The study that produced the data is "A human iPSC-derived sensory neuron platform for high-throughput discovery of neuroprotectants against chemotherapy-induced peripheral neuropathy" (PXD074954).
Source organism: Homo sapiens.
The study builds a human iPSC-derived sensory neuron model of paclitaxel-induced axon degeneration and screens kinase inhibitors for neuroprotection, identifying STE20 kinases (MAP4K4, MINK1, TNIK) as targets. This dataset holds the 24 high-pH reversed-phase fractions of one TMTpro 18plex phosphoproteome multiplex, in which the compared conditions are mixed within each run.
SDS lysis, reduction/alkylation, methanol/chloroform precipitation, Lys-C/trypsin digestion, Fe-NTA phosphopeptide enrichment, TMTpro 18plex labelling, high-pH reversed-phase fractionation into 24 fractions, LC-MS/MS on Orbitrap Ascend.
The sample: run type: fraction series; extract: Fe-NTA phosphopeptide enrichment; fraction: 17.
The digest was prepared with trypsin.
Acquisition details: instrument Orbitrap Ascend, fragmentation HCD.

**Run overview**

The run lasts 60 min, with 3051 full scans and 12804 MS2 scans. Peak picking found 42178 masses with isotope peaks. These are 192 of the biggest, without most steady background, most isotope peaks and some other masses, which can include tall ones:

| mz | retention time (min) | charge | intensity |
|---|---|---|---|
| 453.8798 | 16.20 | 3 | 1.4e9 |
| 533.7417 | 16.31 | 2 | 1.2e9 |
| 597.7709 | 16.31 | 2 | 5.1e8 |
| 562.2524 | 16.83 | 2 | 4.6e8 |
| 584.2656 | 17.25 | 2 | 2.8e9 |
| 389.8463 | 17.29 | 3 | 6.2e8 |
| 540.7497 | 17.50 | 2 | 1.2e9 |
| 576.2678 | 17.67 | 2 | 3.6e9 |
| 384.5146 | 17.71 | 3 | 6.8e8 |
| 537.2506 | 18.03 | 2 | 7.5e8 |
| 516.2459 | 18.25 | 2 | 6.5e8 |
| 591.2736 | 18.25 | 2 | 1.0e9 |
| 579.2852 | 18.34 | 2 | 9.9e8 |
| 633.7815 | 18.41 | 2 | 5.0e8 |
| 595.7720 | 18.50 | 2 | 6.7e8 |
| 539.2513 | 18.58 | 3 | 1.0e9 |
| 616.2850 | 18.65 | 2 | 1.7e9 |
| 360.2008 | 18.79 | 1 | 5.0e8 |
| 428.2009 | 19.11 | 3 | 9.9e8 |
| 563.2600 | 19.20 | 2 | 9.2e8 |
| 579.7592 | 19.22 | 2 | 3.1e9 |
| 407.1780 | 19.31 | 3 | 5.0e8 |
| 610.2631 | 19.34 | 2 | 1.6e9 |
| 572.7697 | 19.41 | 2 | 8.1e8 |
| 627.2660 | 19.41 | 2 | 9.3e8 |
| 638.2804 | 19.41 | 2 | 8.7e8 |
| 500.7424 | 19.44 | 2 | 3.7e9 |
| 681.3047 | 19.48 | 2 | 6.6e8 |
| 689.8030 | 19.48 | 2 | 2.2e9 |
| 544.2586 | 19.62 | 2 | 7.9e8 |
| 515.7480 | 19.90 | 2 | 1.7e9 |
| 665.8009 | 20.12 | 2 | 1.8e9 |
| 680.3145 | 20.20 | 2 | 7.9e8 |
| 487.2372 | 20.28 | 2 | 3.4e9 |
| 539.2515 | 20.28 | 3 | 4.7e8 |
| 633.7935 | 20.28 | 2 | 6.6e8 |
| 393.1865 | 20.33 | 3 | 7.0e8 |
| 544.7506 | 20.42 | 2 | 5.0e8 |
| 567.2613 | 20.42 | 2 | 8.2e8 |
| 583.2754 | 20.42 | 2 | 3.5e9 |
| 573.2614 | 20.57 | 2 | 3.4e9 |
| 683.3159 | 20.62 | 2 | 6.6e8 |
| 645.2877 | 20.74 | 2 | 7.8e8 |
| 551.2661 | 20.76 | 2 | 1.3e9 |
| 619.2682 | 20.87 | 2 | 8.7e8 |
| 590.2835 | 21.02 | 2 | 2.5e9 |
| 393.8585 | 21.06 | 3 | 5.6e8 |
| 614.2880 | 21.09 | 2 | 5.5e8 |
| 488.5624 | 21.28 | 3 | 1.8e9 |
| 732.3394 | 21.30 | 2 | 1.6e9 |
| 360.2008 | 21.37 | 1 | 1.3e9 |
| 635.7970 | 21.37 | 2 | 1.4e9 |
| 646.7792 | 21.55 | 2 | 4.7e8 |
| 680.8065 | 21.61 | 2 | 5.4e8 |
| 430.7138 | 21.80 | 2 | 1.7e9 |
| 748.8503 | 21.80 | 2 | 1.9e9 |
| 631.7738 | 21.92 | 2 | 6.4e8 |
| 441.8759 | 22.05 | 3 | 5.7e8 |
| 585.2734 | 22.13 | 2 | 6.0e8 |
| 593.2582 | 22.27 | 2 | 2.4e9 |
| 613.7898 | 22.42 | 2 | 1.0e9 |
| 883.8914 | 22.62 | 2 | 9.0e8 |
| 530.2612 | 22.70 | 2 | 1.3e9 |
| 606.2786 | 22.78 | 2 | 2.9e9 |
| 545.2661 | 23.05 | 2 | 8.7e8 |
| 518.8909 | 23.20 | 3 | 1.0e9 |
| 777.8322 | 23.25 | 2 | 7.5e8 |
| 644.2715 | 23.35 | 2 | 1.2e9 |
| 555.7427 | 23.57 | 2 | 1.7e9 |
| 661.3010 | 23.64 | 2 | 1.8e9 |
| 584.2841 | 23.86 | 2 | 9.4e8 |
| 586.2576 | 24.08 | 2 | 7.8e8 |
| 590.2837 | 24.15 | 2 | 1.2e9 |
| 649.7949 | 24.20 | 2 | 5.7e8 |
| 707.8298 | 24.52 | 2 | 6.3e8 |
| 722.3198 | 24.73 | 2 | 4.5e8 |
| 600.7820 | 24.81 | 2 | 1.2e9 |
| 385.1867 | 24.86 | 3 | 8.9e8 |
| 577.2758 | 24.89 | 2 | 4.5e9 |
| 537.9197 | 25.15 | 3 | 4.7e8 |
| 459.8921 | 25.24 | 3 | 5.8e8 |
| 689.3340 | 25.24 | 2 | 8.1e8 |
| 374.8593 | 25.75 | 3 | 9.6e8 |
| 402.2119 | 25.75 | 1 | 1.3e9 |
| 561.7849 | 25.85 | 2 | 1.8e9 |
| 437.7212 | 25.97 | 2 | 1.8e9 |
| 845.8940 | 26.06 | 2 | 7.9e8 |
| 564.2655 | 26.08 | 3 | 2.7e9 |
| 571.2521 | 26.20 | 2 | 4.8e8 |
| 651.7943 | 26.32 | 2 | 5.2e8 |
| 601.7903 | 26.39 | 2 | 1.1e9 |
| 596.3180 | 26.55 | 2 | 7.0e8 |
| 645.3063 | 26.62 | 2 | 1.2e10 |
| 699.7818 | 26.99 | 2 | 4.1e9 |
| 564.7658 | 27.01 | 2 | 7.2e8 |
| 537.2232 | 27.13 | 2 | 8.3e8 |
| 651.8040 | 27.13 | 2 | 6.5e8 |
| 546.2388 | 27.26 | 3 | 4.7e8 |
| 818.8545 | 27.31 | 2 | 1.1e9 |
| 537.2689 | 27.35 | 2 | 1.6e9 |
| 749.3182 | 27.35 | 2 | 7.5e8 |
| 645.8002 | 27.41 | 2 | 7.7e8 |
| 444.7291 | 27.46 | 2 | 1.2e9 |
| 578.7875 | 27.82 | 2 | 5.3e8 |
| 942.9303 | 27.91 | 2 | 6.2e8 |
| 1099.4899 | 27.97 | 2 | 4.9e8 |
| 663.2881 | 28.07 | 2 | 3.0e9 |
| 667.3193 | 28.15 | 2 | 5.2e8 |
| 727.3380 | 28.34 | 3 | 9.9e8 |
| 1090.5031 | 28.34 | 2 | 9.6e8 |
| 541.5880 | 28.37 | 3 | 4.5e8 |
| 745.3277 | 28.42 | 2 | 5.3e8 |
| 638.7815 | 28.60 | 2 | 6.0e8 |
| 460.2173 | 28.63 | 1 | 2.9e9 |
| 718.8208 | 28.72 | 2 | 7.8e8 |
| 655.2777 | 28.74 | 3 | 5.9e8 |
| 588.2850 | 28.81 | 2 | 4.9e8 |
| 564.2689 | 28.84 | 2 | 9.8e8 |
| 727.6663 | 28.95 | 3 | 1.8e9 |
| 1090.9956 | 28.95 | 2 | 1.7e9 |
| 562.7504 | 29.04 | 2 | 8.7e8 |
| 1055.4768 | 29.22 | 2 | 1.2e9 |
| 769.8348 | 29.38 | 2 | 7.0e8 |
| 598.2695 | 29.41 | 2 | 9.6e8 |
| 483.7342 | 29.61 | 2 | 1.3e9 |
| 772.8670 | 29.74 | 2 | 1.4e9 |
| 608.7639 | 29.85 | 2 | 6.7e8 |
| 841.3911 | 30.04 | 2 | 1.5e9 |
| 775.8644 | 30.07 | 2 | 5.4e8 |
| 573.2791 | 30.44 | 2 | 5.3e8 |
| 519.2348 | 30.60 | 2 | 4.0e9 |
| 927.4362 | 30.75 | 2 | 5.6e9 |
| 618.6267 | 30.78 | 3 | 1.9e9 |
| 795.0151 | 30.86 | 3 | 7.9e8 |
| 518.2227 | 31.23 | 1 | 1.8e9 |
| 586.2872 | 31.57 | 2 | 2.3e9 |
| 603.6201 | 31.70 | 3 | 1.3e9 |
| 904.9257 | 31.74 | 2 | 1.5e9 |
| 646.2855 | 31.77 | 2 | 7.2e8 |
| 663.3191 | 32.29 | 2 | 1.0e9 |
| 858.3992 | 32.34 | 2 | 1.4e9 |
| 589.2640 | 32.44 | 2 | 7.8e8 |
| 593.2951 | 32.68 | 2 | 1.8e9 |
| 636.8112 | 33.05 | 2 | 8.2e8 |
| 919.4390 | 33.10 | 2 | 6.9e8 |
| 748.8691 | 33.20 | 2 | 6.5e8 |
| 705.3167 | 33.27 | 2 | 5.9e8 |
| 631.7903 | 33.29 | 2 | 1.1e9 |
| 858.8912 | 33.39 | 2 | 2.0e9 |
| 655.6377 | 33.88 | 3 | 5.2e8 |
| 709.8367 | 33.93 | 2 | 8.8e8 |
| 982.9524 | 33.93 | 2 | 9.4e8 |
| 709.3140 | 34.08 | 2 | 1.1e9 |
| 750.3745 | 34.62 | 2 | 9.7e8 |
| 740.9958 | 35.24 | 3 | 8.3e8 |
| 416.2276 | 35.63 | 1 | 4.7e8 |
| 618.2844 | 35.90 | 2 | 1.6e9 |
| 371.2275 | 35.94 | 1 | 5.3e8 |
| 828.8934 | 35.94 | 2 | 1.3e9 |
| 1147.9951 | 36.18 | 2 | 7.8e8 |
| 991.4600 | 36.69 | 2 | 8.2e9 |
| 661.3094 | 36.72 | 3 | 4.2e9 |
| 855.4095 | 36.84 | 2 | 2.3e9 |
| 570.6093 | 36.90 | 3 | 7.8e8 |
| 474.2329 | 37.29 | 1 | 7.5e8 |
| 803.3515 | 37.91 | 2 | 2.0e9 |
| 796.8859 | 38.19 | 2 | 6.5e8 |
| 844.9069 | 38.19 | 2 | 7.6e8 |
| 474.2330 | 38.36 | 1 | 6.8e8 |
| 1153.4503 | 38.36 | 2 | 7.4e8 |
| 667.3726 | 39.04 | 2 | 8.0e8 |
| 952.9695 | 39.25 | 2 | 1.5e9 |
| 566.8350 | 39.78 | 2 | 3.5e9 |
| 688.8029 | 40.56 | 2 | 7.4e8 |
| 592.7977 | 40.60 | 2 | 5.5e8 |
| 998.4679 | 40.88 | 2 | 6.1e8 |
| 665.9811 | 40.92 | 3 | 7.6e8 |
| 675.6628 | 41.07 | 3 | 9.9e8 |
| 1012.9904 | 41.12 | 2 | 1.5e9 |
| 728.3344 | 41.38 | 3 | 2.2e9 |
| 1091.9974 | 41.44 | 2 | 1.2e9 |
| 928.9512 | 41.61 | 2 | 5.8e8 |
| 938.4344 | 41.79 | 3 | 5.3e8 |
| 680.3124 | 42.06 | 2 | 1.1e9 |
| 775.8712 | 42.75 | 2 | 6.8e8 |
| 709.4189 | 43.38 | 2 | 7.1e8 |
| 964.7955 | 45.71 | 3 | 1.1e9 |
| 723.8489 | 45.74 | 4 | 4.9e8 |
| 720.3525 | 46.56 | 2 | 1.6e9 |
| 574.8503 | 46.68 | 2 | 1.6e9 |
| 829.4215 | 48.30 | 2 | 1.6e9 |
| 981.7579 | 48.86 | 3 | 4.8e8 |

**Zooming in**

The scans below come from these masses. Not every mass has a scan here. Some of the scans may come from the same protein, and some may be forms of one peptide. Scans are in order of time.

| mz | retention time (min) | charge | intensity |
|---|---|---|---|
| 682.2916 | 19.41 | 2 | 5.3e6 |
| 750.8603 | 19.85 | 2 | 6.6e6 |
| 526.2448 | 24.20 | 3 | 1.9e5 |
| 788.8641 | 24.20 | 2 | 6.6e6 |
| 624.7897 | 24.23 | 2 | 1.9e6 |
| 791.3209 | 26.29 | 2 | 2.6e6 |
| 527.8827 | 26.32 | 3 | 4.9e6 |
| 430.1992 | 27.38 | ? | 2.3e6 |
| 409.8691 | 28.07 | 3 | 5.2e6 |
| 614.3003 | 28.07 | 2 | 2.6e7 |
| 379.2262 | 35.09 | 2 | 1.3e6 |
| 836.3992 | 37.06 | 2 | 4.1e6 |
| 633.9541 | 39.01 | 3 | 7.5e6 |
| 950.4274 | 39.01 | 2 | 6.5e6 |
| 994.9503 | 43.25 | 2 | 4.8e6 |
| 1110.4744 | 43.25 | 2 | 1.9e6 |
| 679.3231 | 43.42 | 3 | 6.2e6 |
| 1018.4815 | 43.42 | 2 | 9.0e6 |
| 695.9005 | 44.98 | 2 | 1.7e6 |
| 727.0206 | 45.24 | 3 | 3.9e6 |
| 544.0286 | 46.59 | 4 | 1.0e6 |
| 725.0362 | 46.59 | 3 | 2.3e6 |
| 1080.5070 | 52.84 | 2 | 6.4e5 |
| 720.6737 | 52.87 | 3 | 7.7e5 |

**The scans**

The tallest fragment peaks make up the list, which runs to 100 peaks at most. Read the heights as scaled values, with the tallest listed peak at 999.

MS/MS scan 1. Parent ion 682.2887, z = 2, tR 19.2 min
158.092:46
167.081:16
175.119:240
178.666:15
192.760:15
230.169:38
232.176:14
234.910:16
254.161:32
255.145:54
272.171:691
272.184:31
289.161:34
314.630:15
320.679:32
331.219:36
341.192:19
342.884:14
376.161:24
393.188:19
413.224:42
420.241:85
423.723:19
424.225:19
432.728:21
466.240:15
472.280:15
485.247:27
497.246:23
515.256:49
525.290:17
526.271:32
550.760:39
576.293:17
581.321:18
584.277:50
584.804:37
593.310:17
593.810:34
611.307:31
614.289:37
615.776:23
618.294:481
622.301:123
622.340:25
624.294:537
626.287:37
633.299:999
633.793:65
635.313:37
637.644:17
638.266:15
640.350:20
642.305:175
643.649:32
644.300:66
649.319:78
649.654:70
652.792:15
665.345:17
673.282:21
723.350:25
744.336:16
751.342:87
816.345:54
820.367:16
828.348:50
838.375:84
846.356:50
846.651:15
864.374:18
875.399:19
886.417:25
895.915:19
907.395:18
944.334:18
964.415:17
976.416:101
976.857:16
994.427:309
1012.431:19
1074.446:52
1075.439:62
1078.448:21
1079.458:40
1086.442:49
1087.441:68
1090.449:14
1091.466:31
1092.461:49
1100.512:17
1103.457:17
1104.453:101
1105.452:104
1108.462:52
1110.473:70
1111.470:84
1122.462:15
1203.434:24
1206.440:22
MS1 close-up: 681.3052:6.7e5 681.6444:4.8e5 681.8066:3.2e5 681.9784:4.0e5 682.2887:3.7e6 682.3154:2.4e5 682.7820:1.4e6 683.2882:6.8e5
Matches:
1. (tmtpro)-DSDESSS(ph)PR	strong, 95%
Ion assignments:
mz,ion
158.092,y1-NH3
175.119,y1
254.161,y2-H2O
255.145,y2-NH3
272.171,y2
341.192,y3-H3PO4
420.241,b1
515.256,y5-H3PO4
622.301,b3
633.299,parent-H3PO4(2+)
644.300,y6-H3PO4
673.282,parent-H2O(2+)
723.350,a4
751.342,b4
820.367,b5-H2O
838.375,b5
846.356,y8-H3PO4
907.395,b6-H2O
944.334,y8
994.427,b7-H3PO4

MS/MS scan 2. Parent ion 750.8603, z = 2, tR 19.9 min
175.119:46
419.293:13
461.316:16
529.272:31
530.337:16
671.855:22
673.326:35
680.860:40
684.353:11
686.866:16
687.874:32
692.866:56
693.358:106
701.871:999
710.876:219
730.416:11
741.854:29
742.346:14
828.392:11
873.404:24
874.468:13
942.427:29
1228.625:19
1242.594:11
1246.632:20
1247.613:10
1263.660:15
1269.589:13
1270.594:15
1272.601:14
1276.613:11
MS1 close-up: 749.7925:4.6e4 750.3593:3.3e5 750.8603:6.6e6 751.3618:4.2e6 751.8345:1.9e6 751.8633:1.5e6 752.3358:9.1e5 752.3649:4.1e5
Matches:
1. (tmtpro)-RS(ph)AEGSPGAER	very strong, 99%
Ion assignments:
mz,ion
175.119,y1
461.316,b1
529.272,y5
530.337,b2-H3PO4
673.326,y7
701.871,parent-H3PO4(2+)
730.416,b4-H3PO4
741.854,parent-H2O(2+)
742.346,parent-NH3(2+)
828.392,b4
873.404,y9
874.468,b6-H3PO4
942.427,y10-H3PO4
1228.625,b10-H3PO4

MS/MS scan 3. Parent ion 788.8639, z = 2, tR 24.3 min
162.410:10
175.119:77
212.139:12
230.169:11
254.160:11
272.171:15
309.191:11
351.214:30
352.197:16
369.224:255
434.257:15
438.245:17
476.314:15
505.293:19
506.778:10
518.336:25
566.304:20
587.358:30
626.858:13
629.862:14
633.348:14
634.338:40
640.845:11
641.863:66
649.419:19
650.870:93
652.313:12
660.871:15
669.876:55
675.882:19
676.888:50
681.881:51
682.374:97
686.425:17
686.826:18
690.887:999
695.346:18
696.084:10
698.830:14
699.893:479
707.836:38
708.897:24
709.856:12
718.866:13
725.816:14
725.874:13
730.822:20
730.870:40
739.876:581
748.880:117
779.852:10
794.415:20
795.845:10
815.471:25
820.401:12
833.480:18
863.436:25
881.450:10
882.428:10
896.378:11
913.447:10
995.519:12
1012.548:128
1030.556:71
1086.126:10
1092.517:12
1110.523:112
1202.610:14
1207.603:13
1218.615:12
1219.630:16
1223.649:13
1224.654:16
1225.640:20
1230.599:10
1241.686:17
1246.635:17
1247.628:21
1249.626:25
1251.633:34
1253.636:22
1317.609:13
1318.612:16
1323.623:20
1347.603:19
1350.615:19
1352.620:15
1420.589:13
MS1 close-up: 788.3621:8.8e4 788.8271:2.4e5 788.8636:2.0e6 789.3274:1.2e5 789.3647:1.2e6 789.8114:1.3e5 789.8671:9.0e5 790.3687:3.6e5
Matches:
1. (tmtpro)-GRS(ph)VEQS(ph)PPR	very strong, 99%
Ion assignments:
mz,ion
175.119,y1
254.160,y2-H2O
272.171,y2
351.214,y3-H2O
352.197,y3-NH3
369.224,y3
438.245,y4-H3PO4
518.336,b2
566.304,y5-H3PO4
587.358,b3-H3PO4
686.425,b4-H3PO4
695.346,y6-H3PO4
739.876,parent-H3PO4(2+)
779.852,parent-H2O(2+)
794.415,y7-H3PO4
815.471,b5-H3PO4
913.447,b5
1110.523,b7-H3PO4

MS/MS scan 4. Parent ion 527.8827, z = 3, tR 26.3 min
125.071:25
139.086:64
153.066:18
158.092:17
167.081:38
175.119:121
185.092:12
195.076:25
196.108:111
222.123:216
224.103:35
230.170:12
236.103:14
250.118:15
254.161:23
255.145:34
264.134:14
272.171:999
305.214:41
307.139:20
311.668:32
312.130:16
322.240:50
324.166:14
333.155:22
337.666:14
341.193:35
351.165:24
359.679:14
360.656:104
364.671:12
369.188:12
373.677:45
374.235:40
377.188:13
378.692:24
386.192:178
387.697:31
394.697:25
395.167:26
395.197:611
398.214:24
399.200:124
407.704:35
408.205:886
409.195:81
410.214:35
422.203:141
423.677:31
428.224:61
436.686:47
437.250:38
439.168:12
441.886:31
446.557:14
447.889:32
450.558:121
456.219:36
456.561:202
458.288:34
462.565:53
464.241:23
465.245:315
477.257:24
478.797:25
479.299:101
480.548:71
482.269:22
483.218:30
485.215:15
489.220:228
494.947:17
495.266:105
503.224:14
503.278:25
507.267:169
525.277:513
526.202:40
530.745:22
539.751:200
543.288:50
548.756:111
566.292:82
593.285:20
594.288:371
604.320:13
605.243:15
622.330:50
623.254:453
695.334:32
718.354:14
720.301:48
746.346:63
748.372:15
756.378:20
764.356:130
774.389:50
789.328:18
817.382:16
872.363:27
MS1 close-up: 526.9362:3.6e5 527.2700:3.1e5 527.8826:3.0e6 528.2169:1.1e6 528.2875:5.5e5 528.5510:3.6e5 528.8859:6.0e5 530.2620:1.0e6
Matches:
1. (tmtpro)-C(cam)ETS(ph)PPSS(ph)PR	very strong, 99%
Ion assignments:
mz,ion
158.092,y1-NH3
167.081,PS-H2O internal
175.119,y1
185.092,PS internal
254.161,y2-H2O
255.145,y2-NH3
272.171,y2
305.214,intact tag
311.668,y6-H3PO4(2+)
312.130,y5(2+)
341.193,y3-H3PO4
360.656,y6(2+)
395.167,y7-H3PO4(2+)
428.224,y4-H3PO4
437.250,a1
439.168,y3
465.245,b1
525.277,y5-H3PO4
526.202,y4
566.292,a2
594.288,b2
605.243,y5-H2O
622.330,y6-H3PO4
623.254,y5
695.334,b3
720.301,y6
764.356,b4-H3PO4
789.328,y7-H3PO4

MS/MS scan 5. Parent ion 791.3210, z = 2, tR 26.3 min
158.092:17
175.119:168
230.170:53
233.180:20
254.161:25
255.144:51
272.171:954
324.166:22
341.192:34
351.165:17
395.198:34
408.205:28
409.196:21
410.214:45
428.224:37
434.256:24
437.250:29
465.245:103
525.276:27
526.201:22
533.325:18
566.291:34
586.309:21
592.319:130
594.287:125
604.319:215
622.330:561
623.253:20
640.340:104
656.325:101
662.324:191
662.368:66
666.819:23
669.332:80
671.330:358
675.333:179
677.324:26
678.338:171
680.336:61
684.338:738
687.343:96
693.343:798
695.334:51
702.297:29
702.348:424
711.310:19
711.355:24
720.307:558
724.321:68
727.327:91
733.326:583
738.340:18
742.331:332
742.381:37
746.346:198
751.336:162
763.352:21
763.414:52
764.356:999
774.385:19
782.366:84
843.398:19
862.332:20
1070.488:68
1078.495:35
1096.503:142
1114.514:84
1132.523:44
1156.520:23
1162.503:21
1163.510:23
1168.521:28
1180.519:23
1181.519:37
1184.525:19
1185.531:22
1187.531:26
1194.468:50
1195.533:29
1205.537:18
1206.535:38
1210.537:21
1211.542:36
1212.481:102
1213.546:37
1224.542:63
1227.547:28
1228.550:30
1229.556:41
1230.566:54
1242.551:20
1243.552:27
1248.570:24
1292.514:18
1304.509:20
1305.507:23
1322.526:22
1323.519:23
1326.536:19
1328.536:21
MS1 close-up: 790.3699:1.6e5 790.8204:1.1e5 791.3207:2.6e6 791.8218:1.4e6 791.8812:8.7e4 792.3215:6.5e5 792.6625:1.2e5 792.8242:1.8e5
The same neutral mass as scan 4, in a different charge state and at about the same time. Recurring here: scan 4's b1, b2, b3, y1, y2, y4, y5 and y6.
Matches:
1. (tmtpro)-C(cam)ETS(ph)PPSS(ph)PR	strong, 95%
Ion assignments:
mz,ion
158.092,y1-NH3
175.119,y1
254.161,y2-H2O
255.144,y2-NH3
272.171,y2
341.192,y3-H3PO4
428.224,y4-H3PO4
437.250,a1
465.245,b1
525.276,y5-H3PO4
526.201,y4
566.291,a2
594.287,b2
622.330,y6-H3PO4
623.253,y5
677.324,b3-H2O
695.334,b3
702.297,y6-H2O
720.307,y6
742.331,parent-H3PO4(2+)
764.356,b4-H3PO4
862.332,b4
1212.481,b8-H3PO4

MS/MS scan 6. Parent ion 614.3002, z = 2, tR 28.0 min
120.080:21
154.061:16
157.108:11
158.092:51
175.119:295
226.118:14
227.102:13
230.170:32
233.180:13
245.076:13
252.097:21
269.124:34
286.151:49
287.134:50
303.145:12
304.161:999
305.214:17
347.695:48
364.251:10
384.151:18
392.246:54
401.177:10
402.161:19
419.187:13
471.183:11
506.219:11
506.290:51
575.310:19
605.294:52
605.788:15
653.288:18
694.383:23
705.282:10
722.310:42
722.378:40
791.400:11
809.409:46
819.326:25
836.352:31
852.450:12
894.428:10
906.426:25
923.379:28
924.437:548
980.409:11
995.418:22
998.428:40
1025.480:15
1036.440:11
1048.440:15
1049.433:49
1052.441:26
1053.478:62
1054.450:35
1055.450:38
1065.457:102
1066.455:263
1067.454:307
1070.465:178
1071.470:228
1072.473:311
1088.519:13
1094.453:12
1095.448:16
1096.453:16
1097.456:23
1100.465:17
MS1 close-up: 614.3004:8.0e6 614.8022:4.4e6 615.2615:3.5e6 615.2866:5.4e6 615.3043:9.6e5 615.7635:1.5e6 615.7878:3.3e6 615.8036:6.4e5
Matches:
1. (tmtpro)-SNS(-h2o)FSDER	strong, 90%
Ion assignments:
mz,ion
120.080,imm(F)
157.108,y1-H2O
158.092,y1-NH3
175.119,y1
245.076,DE internal
286.151,y2-H2O
287.134,y2-NH3
304.161,y2
305.214,intact tag
364.251,a1
392.246,b1
401.177,y3-H2O
402.161,y3-NH3
419.187,y3
506.219,y4
506.290,b2
575.310,b3
605.294,parent-H2O(2+)
605.788,parent-NH3(2+)
653.288,y5
694.383,a4
705.282,y6-NH3
722.310,y6
722.378,b4
791.400,b5-H2O
809.409,b5
819.326,y7-NH3
836.352,y7
906.426,b6-H2O
924.437,b6
1025.480,a7
1053.478,b7

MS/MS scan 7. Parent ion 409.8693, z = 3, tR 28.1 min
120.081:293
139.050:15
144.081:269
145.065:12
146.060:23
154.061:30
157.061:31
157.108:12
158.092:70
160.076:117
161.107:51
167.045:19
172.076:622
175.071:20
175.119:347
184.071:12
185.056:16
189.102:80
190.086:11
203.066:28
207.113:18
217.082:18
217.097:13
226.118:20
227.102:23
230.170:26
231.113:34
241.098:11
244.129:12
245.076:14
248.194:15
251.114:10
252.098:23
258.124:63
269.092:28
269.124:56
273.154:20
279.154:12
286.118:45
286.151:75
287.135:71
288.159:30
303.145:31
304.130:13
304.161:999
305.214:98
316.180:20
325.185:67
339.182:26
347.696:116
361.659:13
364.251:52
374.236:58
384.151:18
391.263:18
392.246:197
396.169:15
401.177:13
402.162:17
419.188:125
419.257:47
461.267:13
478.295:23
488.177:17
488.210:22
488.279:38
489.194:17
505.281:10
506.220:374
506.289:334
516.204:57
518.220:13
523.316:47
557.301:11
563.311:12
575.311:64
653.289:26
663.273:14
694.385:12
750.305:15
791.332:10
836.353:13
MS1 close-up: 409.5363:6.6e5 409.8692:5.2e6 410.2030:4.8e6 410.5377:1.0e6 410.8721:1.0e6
Same neutral mass as scan 6, in a different charge state and at about the same time. Recurring here: scan 6's b2, b3, y1, y2, y3, y4, y5 and y7.
Matches:
1. (tmtpro)-SNS(-h2o)FSDER	strong, 90%
Ion assignments:
mz,ion
120.081,imm(F)
157.108,y1-H2O
158.092,y1-NH3
175.071,SD-CO internal
175.119,y1
184.071,NS(-h2o) internal
185.056,SD-H2O internal
189.102,S(-h2o)F-CO internal
203.066,SD internal
217.082,DE-CO internal
217.097,S(-h2o)F internal
245.076,DE internal
286.118,S(-h2o)FS-H2O internal
286.151,y2-H2O
287.135,y2-NH3
304.130,S(-h2o)FS internal
304.161,y2
305.214,intact tag
361.659,y6(2+)
364.251,a1
392.246,b1
401.177,y3-H2O
402.162,y3-NH3
419.188,y3
478.295,a2
488.210,y4-H2O
488.279,b2-H2O
489.194,y4-NH3
506.220,y4
506.289,b2
557.301,b3-H2O
575.311,b3
653.289,y5
836.353,y7

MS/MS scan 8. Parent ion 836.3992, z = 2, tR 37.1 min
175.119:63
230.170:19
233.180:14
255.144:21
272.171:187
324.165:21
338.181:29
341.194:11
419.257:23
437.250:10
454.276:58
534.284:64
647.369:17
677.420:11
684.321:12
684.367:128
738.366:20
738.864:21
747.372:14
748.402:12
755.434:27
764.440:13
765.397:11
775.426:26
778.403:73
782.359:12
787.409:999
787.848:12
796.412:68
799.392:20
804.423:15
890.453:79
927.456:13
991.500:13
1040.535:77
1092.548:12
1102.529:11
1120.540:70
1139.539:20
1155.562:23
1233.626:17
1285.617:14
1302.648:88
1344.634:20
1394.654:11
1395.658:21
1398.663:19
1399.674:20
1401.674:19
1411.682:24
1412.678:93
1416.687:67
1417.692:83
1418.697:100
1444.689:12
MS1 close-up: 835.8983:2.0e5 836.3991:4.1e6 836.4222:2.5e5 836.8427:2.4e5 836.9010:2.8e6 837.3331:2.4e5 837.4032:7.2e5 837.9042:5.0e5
Matches:
1. (tmtpro)-NDLQDTEIS(ph)PR	very strong, 99%
Ion assignments:
mz,ion
175.119,y1
255.144,y2-NH3
272.171,y2
341.194,y3-H3PO4
419.257,b1
454.276,y4-H3PO4
534.284,b2
647.369,b3
684.367,y6-H3PO4
775.426,b4
787.409,parent-H3PO4(2+)
799.392,y7-H3PO4
890.453,b5
927.456,y8-H3PO4
991.500,b6
1040.535,y9-H3PO4
1092.548,a7
1102.529,b7-H2O
1120.540,b7
1155.562,y10-H3PO4
1233.626,b8
1302.648,b9-H3PO4

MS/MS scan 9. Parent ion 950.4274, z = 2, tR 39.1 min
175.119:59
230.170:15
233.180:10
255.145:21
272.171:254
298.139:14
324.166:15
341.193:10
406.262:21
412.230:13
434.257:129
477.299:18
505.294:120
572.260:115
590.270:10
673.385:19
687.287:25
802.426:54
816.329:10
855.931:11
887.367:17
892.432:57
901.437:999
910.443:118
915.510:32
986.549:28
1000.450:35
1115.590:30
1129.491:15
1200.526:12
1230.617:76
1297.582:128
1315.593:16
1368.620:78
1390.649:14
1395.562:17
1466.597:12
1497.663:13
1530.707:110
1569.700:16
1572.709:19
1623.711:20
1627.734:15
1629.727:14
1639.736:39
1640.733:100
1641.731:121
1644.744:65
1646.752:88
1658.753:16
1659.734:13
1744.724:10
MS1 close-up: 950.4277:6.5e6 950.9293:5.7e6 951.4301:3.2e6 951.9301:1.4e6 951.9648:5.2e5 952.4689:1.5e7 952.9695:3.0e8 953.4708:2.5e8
Matches:
1. (tmtpro)-EAPAELAEDC(cam)AS(ph)PR	very strong, 99%
Ion assignments:
mz,ion
175.119,y1
255.145,y2-NH3
272.171,y2
298.139,PAE internal
341.193,y3-H3PO4
406.262,a1
412.230,y4-H3PO4
434.257,b1
477.299,a2
505.294,b2
572.260,y5-H3PO4
673.385,b4
687.287,y6-H3PO4
802.426,b5
816.329,y7-H3PO4
887.367,y8-H3PO4
901.437,parent-H3PO4(2+)
915.510,b6
986.549,b7
1000.450,y9-H3PO4
1115.590,b8
1129.491,y10-H3PO4
1200.526,y11-H3PO4
1230.617,b9
1297.582,y12-H3PO4
1368.620,y13-H3PO4
1390.649,b10
1395.562,y12
1466.597,y13
1530.707,b12-H3PO4

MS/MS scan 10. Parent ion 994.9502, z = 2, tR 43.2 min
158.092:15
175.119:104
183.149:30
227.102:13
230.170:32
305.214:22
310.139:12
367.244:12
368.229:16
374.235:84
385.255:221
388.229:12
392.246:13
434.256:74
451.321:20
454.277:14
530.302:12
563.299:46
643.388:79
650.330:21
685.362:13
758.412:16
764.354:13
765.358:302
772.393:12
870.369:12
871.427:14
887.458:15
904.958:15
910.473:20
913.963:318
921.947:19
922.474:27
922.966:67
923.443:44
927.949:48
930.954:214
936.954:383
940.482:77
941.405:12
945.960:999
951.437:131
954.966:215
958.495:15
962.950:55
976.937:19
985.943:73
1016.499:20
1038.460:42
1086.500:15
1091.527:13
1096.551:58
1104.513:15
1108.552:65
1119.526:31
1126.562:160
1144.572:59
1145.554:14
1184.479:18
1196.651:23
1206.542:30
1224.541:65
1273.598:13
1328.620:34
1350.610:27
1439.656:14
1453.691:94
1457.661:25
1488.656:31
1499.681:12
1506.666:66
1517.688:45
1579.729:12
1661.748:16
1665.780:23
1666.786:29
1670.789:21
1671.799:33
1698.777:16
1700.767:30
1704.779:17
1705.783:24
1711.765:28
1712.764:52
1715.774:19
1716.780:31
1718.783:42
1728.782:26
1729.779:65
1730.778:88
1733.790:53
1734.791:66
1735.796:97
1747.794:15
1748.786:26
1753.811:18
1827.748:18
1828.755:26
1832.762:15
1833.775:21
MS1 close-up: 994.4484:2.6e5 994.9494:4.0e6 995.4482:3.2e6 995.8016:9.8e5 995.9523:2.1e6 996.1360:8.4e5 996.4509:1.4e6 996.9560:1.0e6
Matches:
1. (tmtpro)-EESDWPASGSSS(ph)PLR	strong, 95%
Ion assignments:
mz,ion
158.092,y1-NH3
175.119,y1
305.214,intact tag
367.244,y3-H2O
368.229,y3-NH3
385.255,y3
434.256,b1
454.277,y4-H3PO4
563.299,b2
650.330,b3
685.362,y7-H3PO4
765.358,b4
772.393,y8-H3PO4
870.369,y8
923.443,a5
940.482,y10-H3PO4
941.405,y9
945.960,parent-H3PO4(2+)
951.437,b5
985.943,parent-H2O(2+)
1038.460,y10
1091.527,a7
1119.526,b7
1126.562,y11-H3PO4
1224.541,y11
1328.620,y13-H3PO4
1350.610,b10
1457.661,y14-H3PO4
1506.666,b12-H3PO4

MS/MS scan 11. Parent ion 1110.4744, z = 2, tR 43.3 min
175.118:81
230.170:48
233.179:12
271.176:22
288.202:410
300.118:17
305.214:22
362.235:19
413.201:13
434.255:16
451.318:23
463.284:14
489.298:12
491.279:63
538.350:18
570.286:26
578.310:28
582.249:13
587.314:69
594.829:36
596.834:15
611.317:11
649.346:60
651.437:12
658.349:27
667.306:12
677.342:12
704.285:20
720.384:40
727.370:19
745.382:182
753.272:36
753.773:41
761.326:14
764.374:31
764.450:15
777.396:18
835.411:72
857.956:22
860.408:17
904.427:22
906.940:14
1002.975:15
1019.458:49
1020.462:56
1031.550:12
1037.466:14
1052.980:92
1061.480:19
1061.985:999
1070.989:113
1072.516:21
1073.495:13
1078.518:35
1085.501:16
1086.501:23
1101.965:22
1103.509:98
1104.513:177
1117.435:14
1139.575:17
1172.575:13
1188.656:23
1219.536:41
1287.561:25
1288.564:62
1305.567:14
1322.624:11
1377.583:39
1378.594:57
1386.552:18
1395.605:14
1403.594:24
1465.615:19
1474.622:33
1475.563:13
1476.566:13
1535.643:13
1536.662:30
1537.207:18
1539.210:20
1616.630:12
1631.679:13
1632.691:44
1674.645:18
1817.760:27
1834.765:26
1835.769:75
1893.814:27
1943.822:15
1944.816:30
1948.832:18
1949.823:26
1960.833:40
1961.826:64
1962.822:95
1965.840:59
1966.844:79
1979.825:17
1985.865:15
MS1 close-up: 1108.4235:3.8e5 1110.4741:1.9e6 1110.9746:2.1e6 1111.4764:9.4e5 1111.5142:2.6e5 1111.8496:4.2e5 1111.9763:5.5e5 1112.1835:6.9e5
Matches:
1. (tmtpro)-GESAADS(ph)DGWDSAPSDLR	very strong, 99%
Ion assignments:
mz,ion
175.118,y1
271.176,y2-NH3
288.202,y2
300.118,PSD internal
305.214,intact tag
362.235,b1
413.201,PSDL internal
463.284,a2
491.279,b2
570.286,y5-NH3
578.310,b3
587.314,y5
649.346,b4
658.349,y6
720.384,b5
727.370,y7-H2O
745.382,y7
835.411,b6
860.408,y8
904.427,b7-H3PO4
1019.458,b8-H3PO4
1020.462,b8-H3PO4+i
1061.480,parent-H3PO4(2+)
1085.501,y10-H2O
1101.965,parent-NH3(2+)
1103.509,y10
1117.435,b8
1287.561,y12-H3PO4
1377.583,b11-H3PO4
1378.594,b11-H3PO4+i
1475.563,b11
1476.566,b11+i
1535.643,b13-H3PO4
1631.679,y16-H3PO4
1834.765,b16-H3PO4

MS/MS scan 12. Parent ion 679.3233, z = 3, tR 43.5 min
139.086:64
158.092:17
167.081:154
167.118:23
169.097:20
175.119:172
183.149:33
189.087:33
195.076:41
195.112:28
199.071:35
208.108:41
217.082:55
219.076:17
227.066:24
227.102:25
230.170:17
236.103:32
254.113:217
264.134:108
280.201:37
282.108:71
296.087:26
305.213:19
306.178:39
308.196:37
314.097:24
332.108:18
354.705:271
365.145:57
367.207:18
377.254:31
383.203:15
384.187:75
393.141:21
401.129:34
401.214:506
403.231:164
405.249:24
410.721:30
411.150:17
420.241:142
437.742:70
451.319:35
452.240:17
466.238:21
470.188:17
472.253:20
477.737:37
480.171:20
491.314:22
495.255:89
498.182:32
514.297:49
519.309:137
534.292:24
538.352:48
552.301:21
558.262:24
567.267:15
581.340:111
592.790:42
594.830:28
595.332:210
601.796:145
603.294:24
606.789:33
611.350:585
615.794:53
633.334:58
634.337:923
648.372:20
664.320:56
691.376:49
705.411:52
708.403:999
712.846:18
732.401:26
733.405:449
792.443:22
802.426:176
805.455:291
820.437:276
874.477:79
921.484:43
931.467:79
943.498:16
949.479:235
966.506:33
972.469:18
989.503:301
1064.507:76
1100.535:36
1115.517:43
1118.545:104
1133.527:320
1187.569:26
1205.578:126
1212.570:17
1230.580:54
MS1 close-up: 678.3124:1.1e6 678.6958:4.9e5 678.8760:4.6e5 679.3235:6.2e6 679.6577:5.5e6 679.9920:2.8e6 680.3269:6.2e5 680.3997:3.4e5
Matches:
1. (tmtpro)-DVDVSEDS(ph)PPPLPER	very strong, 99%
Ion assignments:
mz,ion
158.092,y1-NH3
167.118,PP-CO internal
175.119,y1
189.087,SE-CO internal
195.112,PP internal
199.071,SE-H2O internal
217.082,SE internal
227.102,PE internal
305.213,intact tag
306.178,y5(2+)
308.196,PPL internal
314.097,SED-H2O internal
332.108,SED internal
354.705,y6(2+)
383.203,y3-H2O
384.187,y3-NH3
401.214,y3
403.231,y7(2+)
405.249,PPPL internal
420.241,b1
437.742,y8-H3PO4(2+)
491.314,a2
495.255,y9-H3PO4(2+)
514.297,y4
519.309,b2
534.292,PPLPE internal
603.294,y11-H3PO4(2+)
611.350,y5
634.337,b3
691.376,y6-NH3
705.411,a4
708.403,y6
733.405,b4
792.443,a5
802.426,b5-H2O
805.455,y7
820.437,b5
874.477,y8-H3PO4
921.484,a6
931.467,b6-H2O
949.479,b6
989.503,y9-H3PO4
1064.507,b7
1118.545,y10-H3PO4
1133.527,b8-H3PO4
1205.578,y11-H3PO4
1230.580,b9-H3PO4

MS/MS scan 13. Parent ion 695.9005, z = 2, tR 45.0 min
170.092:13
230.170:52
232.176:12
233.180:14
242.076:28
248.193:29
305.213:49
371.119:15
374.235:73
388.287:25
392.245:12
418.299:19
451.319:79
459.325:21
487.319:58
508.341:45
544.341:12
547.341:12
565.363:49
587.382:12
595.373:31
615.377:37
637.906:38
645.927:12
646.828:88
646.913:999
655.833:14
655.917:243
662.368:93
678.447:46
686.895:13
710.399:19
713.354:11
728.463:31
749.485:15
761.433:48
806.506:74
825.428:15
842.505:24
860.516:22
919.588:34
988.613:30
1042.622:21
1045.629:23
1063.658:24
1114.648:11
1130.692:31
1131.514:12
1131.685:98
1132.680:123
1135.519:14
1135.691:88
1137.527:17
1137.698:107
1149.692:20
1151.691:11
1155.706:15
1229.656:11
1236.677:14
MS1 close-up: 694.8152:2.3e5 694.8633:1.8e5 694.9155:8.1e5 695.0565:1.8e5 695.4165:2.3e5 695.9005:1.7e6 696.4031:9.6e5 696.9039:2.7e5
Matches:
1. (tmtpro)-S(ph)IGALNK(tmtpro)	moderate, 80%
2. (tmtpro)-S(ph)LGAINK(tmtpro)	very weak, 20%
I/L variants: identical fragment masses.
Ion assignments under the best match:
mz,ion
305.213,intact tag
451.319,y1
487.319,b2-H3PO4
544.341,b3-H3PO4
565.363,y2
615.377,b4-H3PO4
646.913,parent-H3PO4(2+)
678.447,y3
686.895,parent-H2O(2+)
713.354,b4
728.463,b5-H3PO4
749.485,y4
806.506,y5
842.505,b6-H3PO4
919.588,y6

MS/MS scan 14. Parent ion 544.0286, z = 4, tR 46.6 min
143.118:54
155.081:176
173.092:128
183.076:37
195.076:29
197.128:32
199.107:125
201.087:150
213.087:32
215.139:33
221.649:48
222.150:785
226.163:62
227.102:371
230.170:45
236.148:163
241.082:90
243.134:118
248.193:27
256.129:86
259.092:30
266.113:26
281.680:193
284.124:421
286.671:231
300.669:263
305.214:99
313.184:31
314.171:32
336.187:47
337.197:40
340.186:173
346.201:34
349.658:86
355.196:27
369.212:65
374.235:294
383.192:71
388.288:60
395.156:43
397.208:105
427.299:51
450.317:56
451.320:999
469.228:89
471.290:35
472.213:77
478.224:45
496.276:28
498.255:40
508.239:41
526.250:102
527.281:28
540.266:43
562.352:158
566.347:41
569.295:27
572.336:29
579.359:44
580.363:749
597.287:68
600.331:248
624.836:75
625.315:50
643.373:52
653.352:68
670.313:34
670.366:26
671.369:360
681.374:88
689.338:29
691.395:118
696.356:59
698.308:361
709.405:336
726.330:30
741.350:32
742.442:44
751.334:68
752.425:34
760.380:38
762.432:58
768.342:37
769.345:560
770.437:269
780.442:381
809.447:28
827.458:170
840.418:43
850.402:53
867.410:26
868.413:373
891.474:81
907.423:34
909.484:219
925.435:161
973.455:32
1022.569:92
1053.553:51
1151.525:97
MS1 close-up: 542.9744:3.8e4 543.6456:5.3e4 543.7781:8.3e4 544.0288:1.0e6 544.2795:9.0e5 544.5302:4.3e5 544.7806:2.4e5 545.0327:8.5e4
Matches:
1. (tmtpro)-S(ph)PEAVGPELEAEEK(tmtpro)	very strong, 99%
Ion assignments:
mz,ion
155.081,GP internal
173.092,EA-CO internal
183.076,EA-H2O internal
199.107,PE-CO internal
201.087,EA internal
215.139,EL-CO internal
226.163,y1(2+)
227.102,PE internal
241.082,EE-H2O internal
243.134,EL internal
259.092,EE internal
266.113,GPE-H2O internal
281.680,y2-H2O(2+)
284.124,GPE internal
305.214,intact tag
314.171,LEA internal
340.186,PEL internal
346.201,y3-H2O(2+)
383.192,VGPE internal
397.208,PEAV internal
451.320,y1
469.228,PELE internal
471.290,b2-H3PO4
472.213,b1
540.266,PELEA internal
562.352,y2-H2O
580.363,y2
600.331,b3-H3PO4
624.836,y8(2+)
653.352,y9(2+)
670.313,a3
671.369,b4-H3PO4
691.395,y3-H2O
698.308,b3
709.405,y3
741.350,a4
751.334,b4-H2O
762.432,y4-H2O
769.345,b4
770.437,b5-H3PO4
780.442,y4
827.458,b6-H3PO4
840.418,a5
850.402,b5-H2O
868.413,b5
891.474,y5-H2O
907.423,b6-H2O
909.484,y5
925.435,b6
1022.569,y6
1053.553,b8-H3PO4
1151.525,b8

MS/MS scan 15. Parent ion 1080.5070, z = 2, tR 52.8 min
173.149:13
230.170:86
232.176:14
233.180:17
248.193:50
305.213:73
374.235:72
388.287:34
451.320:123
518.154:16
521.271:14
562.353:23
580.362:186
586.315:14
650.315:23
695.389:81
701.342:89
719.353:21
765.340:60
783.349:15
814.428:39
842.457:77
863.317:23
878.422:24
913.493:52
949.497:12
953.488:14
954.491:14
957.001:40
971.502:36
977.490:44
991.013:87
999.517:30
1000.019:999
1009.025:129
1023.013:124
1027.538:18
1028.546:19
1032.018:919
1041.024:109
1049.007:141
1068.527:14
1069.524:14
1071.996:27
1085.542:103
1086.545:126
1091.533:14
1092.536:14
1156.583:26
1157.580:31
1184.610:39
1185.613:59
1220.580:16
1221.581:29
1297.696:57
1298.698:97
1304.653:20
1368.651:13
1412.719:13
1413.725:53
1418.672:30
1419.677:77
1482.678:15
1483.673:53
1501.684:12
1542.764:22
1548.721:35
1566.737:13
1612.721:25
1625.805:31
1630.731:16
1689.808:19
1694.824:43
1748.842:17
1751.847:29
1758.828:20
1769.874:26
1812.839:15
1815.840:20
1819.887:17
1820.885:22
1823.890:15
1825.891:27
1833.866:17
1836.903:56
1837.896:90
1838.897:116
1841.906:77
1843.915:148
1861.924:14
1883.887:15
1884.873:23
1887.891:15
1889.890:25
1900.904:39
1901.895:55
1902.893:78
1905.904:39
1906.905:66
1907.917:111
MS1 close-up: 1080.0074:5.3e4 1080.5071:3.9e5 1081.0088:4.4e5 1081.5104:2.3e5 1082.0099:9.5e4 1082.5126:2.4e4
Matches:
1. (tmtpro)-S(ph)M(ox)EDLVNEFDEK(tmtpro)	very strong, 99%
Ion assignments:
mz,ion
305.213,intact tag
451.320,y1
521.271,b2-H3PO4
562.353,y2-H2O
580.362,y2
650.315,b3-H3PO4
695.389,y3
765.340,b4-H3PO4
842.457,y4
863.317,b4
878.422,b5-H3PO4
953.488,y5-H2O
954.491,y5-H2O+i
971.502,y5
977.490,b6-H3PO4
1071.996,parent-NH3(2+)
1085.542,y6
1086.545,y6+i
1091.533,b7-H3PO4
1092.536,b7-H3PO4+i
1184.610,y7
1220.580,b8-H3PO4
1297.696,y8
1412.719,y9
1482.678,b10-H3PO4

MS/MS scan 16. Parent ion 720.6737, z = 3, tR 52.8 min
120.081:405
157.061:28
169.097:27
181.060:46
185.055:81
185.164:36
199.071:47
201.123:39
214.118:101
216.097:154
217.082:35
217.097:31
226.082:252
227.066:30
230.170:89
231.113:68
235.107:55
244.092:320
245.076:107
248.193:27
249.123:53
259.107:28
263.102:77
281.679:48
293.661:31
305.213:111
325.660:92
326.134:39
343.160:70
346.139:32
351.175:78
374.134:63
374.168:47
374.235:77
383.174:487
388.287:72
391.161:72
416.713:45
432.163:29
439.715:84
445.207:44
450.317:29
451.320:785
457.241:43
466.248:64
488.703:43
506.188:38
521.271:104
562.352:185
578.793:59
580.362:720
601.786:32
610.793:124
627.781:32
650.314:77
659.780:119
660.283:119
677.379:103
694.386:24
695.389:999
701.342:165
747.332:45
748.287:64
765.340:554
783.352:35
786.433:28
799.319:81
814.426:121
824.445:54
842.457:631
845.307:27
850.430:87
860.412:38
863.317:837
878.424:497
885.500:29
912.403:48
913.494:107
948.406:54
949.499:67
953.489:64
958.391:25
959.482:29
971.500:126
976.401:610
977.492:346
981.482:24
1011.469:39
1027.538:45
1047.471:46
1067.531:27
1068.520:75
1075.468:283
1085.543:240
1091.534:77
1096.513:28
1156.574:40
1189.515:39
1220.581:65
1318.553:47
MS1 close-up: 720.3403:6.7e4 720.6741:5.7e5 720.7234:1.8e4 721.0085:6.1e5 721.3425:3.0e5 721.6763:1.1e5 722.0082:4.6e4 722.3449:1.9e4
Same neutral mass as scan 15, in a different charge state and at about the same time. The peaks in common include scan 15's b4, y1, y2, y3, y4, y5 and y6.
Matches:
1. (tmtpro)-S(ph)M(ox)EDLVNEFDEK(tmtpro)	very strong, 99%
Ion assignments:
mz,ion
120.081,imm(F)
214.118,VN internal
216.097,NE-CO internal
217.082,ED-CO internal
226.082,NE-H2O internal
227.066,ED-H2O internal
235.107,FD-CO internal
244.092,NE internal
245.076,ED internal
263.102,FD internal
281.679,y2-H2O(2+)
305.213,intact tag
343.160,VNE internal
391.161,NEF internal
451.320,y1
506.188,NEFD internal
521.271,b2-H3PO4
562.352,y2-H2O
580.362,y2
650.314,b3-H3PO4
677.379,y3-H2O
695.389,y3
748.287,b3
765.340,b4-H3PO4
799.319,b4-CH4SO
824.445,y4-H2O
842.457,y4
845.307,b4-H2O
863.317,b4
878.424,b5-H3PO4
912.403,b5-CH4SO
948.406,a5
953.489,y5-H2O
958.391,b5-H2O
971.500,y5
976.401,b5
977.492,b6-H3PO4
1011.469,b6-CH4SO
1047.471,a6
1067.531,y6-H2O
1068.520,y6-NH3
1075.468,b6
1085.543,y6
1091.534,b7-H3PO4
1189.515,b7
1220.581,b8-H3PO4
1318.553,b8

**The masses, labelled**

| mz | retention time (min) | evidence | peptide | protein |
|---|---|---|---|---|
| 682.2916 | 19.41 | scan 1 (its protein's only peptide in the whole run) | (tmtpro)-DSDESSS(ph)PR | PDE8B (rests on one peptide) |
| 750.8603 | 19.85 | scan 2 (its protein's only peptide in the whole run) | (tmtpro)-RS(ph)AEGSPGAER | AKAP5 (rests on one peptide) |
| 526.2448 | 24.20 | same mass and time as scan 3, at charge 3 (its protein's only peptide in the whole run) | (tmtpro)-GRS(ph)VEQS(ph)PPR | DACT3 (rests on one peptide) |
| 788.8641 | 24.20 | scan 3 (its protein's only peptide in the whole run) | (tmtpro)-GRS(ph)VEQS(ph)PPR | DACT3 (rests on one peptide) |
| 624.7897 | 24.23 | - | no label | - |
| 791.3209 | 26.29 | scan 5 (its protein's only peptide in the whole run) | (tmtpro)-C(cam)ETS(ph)PPSS(ph)PR | PPFIA1 (or a close relative) (rests on one peptide) |
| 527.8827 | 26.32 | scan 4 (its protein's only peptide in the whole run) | (tmtpro)-C(cam)ETS(ph)PPSS(ph)PR | PPFIA1 (or a close relative) (rests on one peptide) |
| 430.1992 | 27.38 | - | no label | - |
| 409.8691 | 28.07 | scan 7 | (tmtpro)-SNS(-h2o)FSDER | AHNAK |
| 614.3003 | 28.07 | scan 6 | (tmtpro)-SNS(-h2o)FSDER | AHNAK |
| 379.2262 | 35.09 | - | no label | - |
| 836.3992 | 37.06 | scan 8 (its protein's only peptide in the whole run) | (tmtpro)-NDLQDTEIS(ph)PR | RAD18 (rests on one peptide) |
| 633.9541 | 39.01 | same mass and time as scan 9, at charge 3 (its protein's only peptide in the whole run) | (tmtpro)-EAPAELAEDC(cam)AS(ph)PR | GAREM2 (rests on one peptide) |
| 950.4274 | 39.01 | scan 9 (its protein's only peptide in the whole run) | (tmtpro)-EAPAELAEDC(cam)AS(ph)PR | GAREM2 (rests on one peptide) |
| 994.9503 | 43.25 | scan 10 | (tmtpro)-EESDWPASGSSS(ph)PLR | PHF23 |
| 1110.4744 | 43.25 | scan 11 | (tmtpro)-GESAADS(ph)DGWDSAPSDLR | PHF23 |
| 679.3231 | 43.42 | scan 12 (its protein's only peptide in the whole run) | (tmtpro)-DVDVSEDS(ph)PPPLPER | PTPN12 (rests on one peptide) |
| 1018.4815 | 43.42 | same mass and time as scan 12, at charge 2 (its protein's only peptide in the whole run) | (tmtpro)-DVDVSEDS(ph)PPPLPER | PTPN12 (rests on one peptide) |
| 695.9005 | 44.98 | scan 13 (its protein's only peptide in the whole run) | (tmtpro)-S(ph)IGALNK(tmtpro) (I or L uncertain) | KCNN3 (or a close relative) (rests on one peptide) |
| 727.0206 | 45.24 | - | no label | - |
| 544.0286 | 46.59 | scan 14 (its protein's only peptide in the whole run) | (tmtpro)-S(ph)PEAVGPELEAEEK(tmtpro) | PWWP2A (rests on one peptide) |
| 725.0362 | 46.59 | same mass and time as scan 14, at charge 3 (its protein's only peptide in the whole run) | (tmtpro)-S(ph)PEAVGPELEAEEK(tmtpro) | PWWP2A (rests on one peptide) |
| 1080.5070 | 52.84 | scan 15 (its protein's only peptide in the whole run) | (tmtpro)-S(ph)M(ox)EDLVNEFDEK(tmtpro) | FEZ1 (rests on one peptide) |
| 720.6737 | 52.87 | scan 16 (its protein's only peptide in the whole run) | (tmtpro)-S(ph)M(ox)EDLVNEFDEK(tmtpro) | FEZ1 (rests on one peptide) |

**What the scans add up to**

- Scans 10 and 11: 2 peptides of PHD finger protein 23 (PHF23, Q9BUL5). These scans cover residues 53-85 of its 403 residues.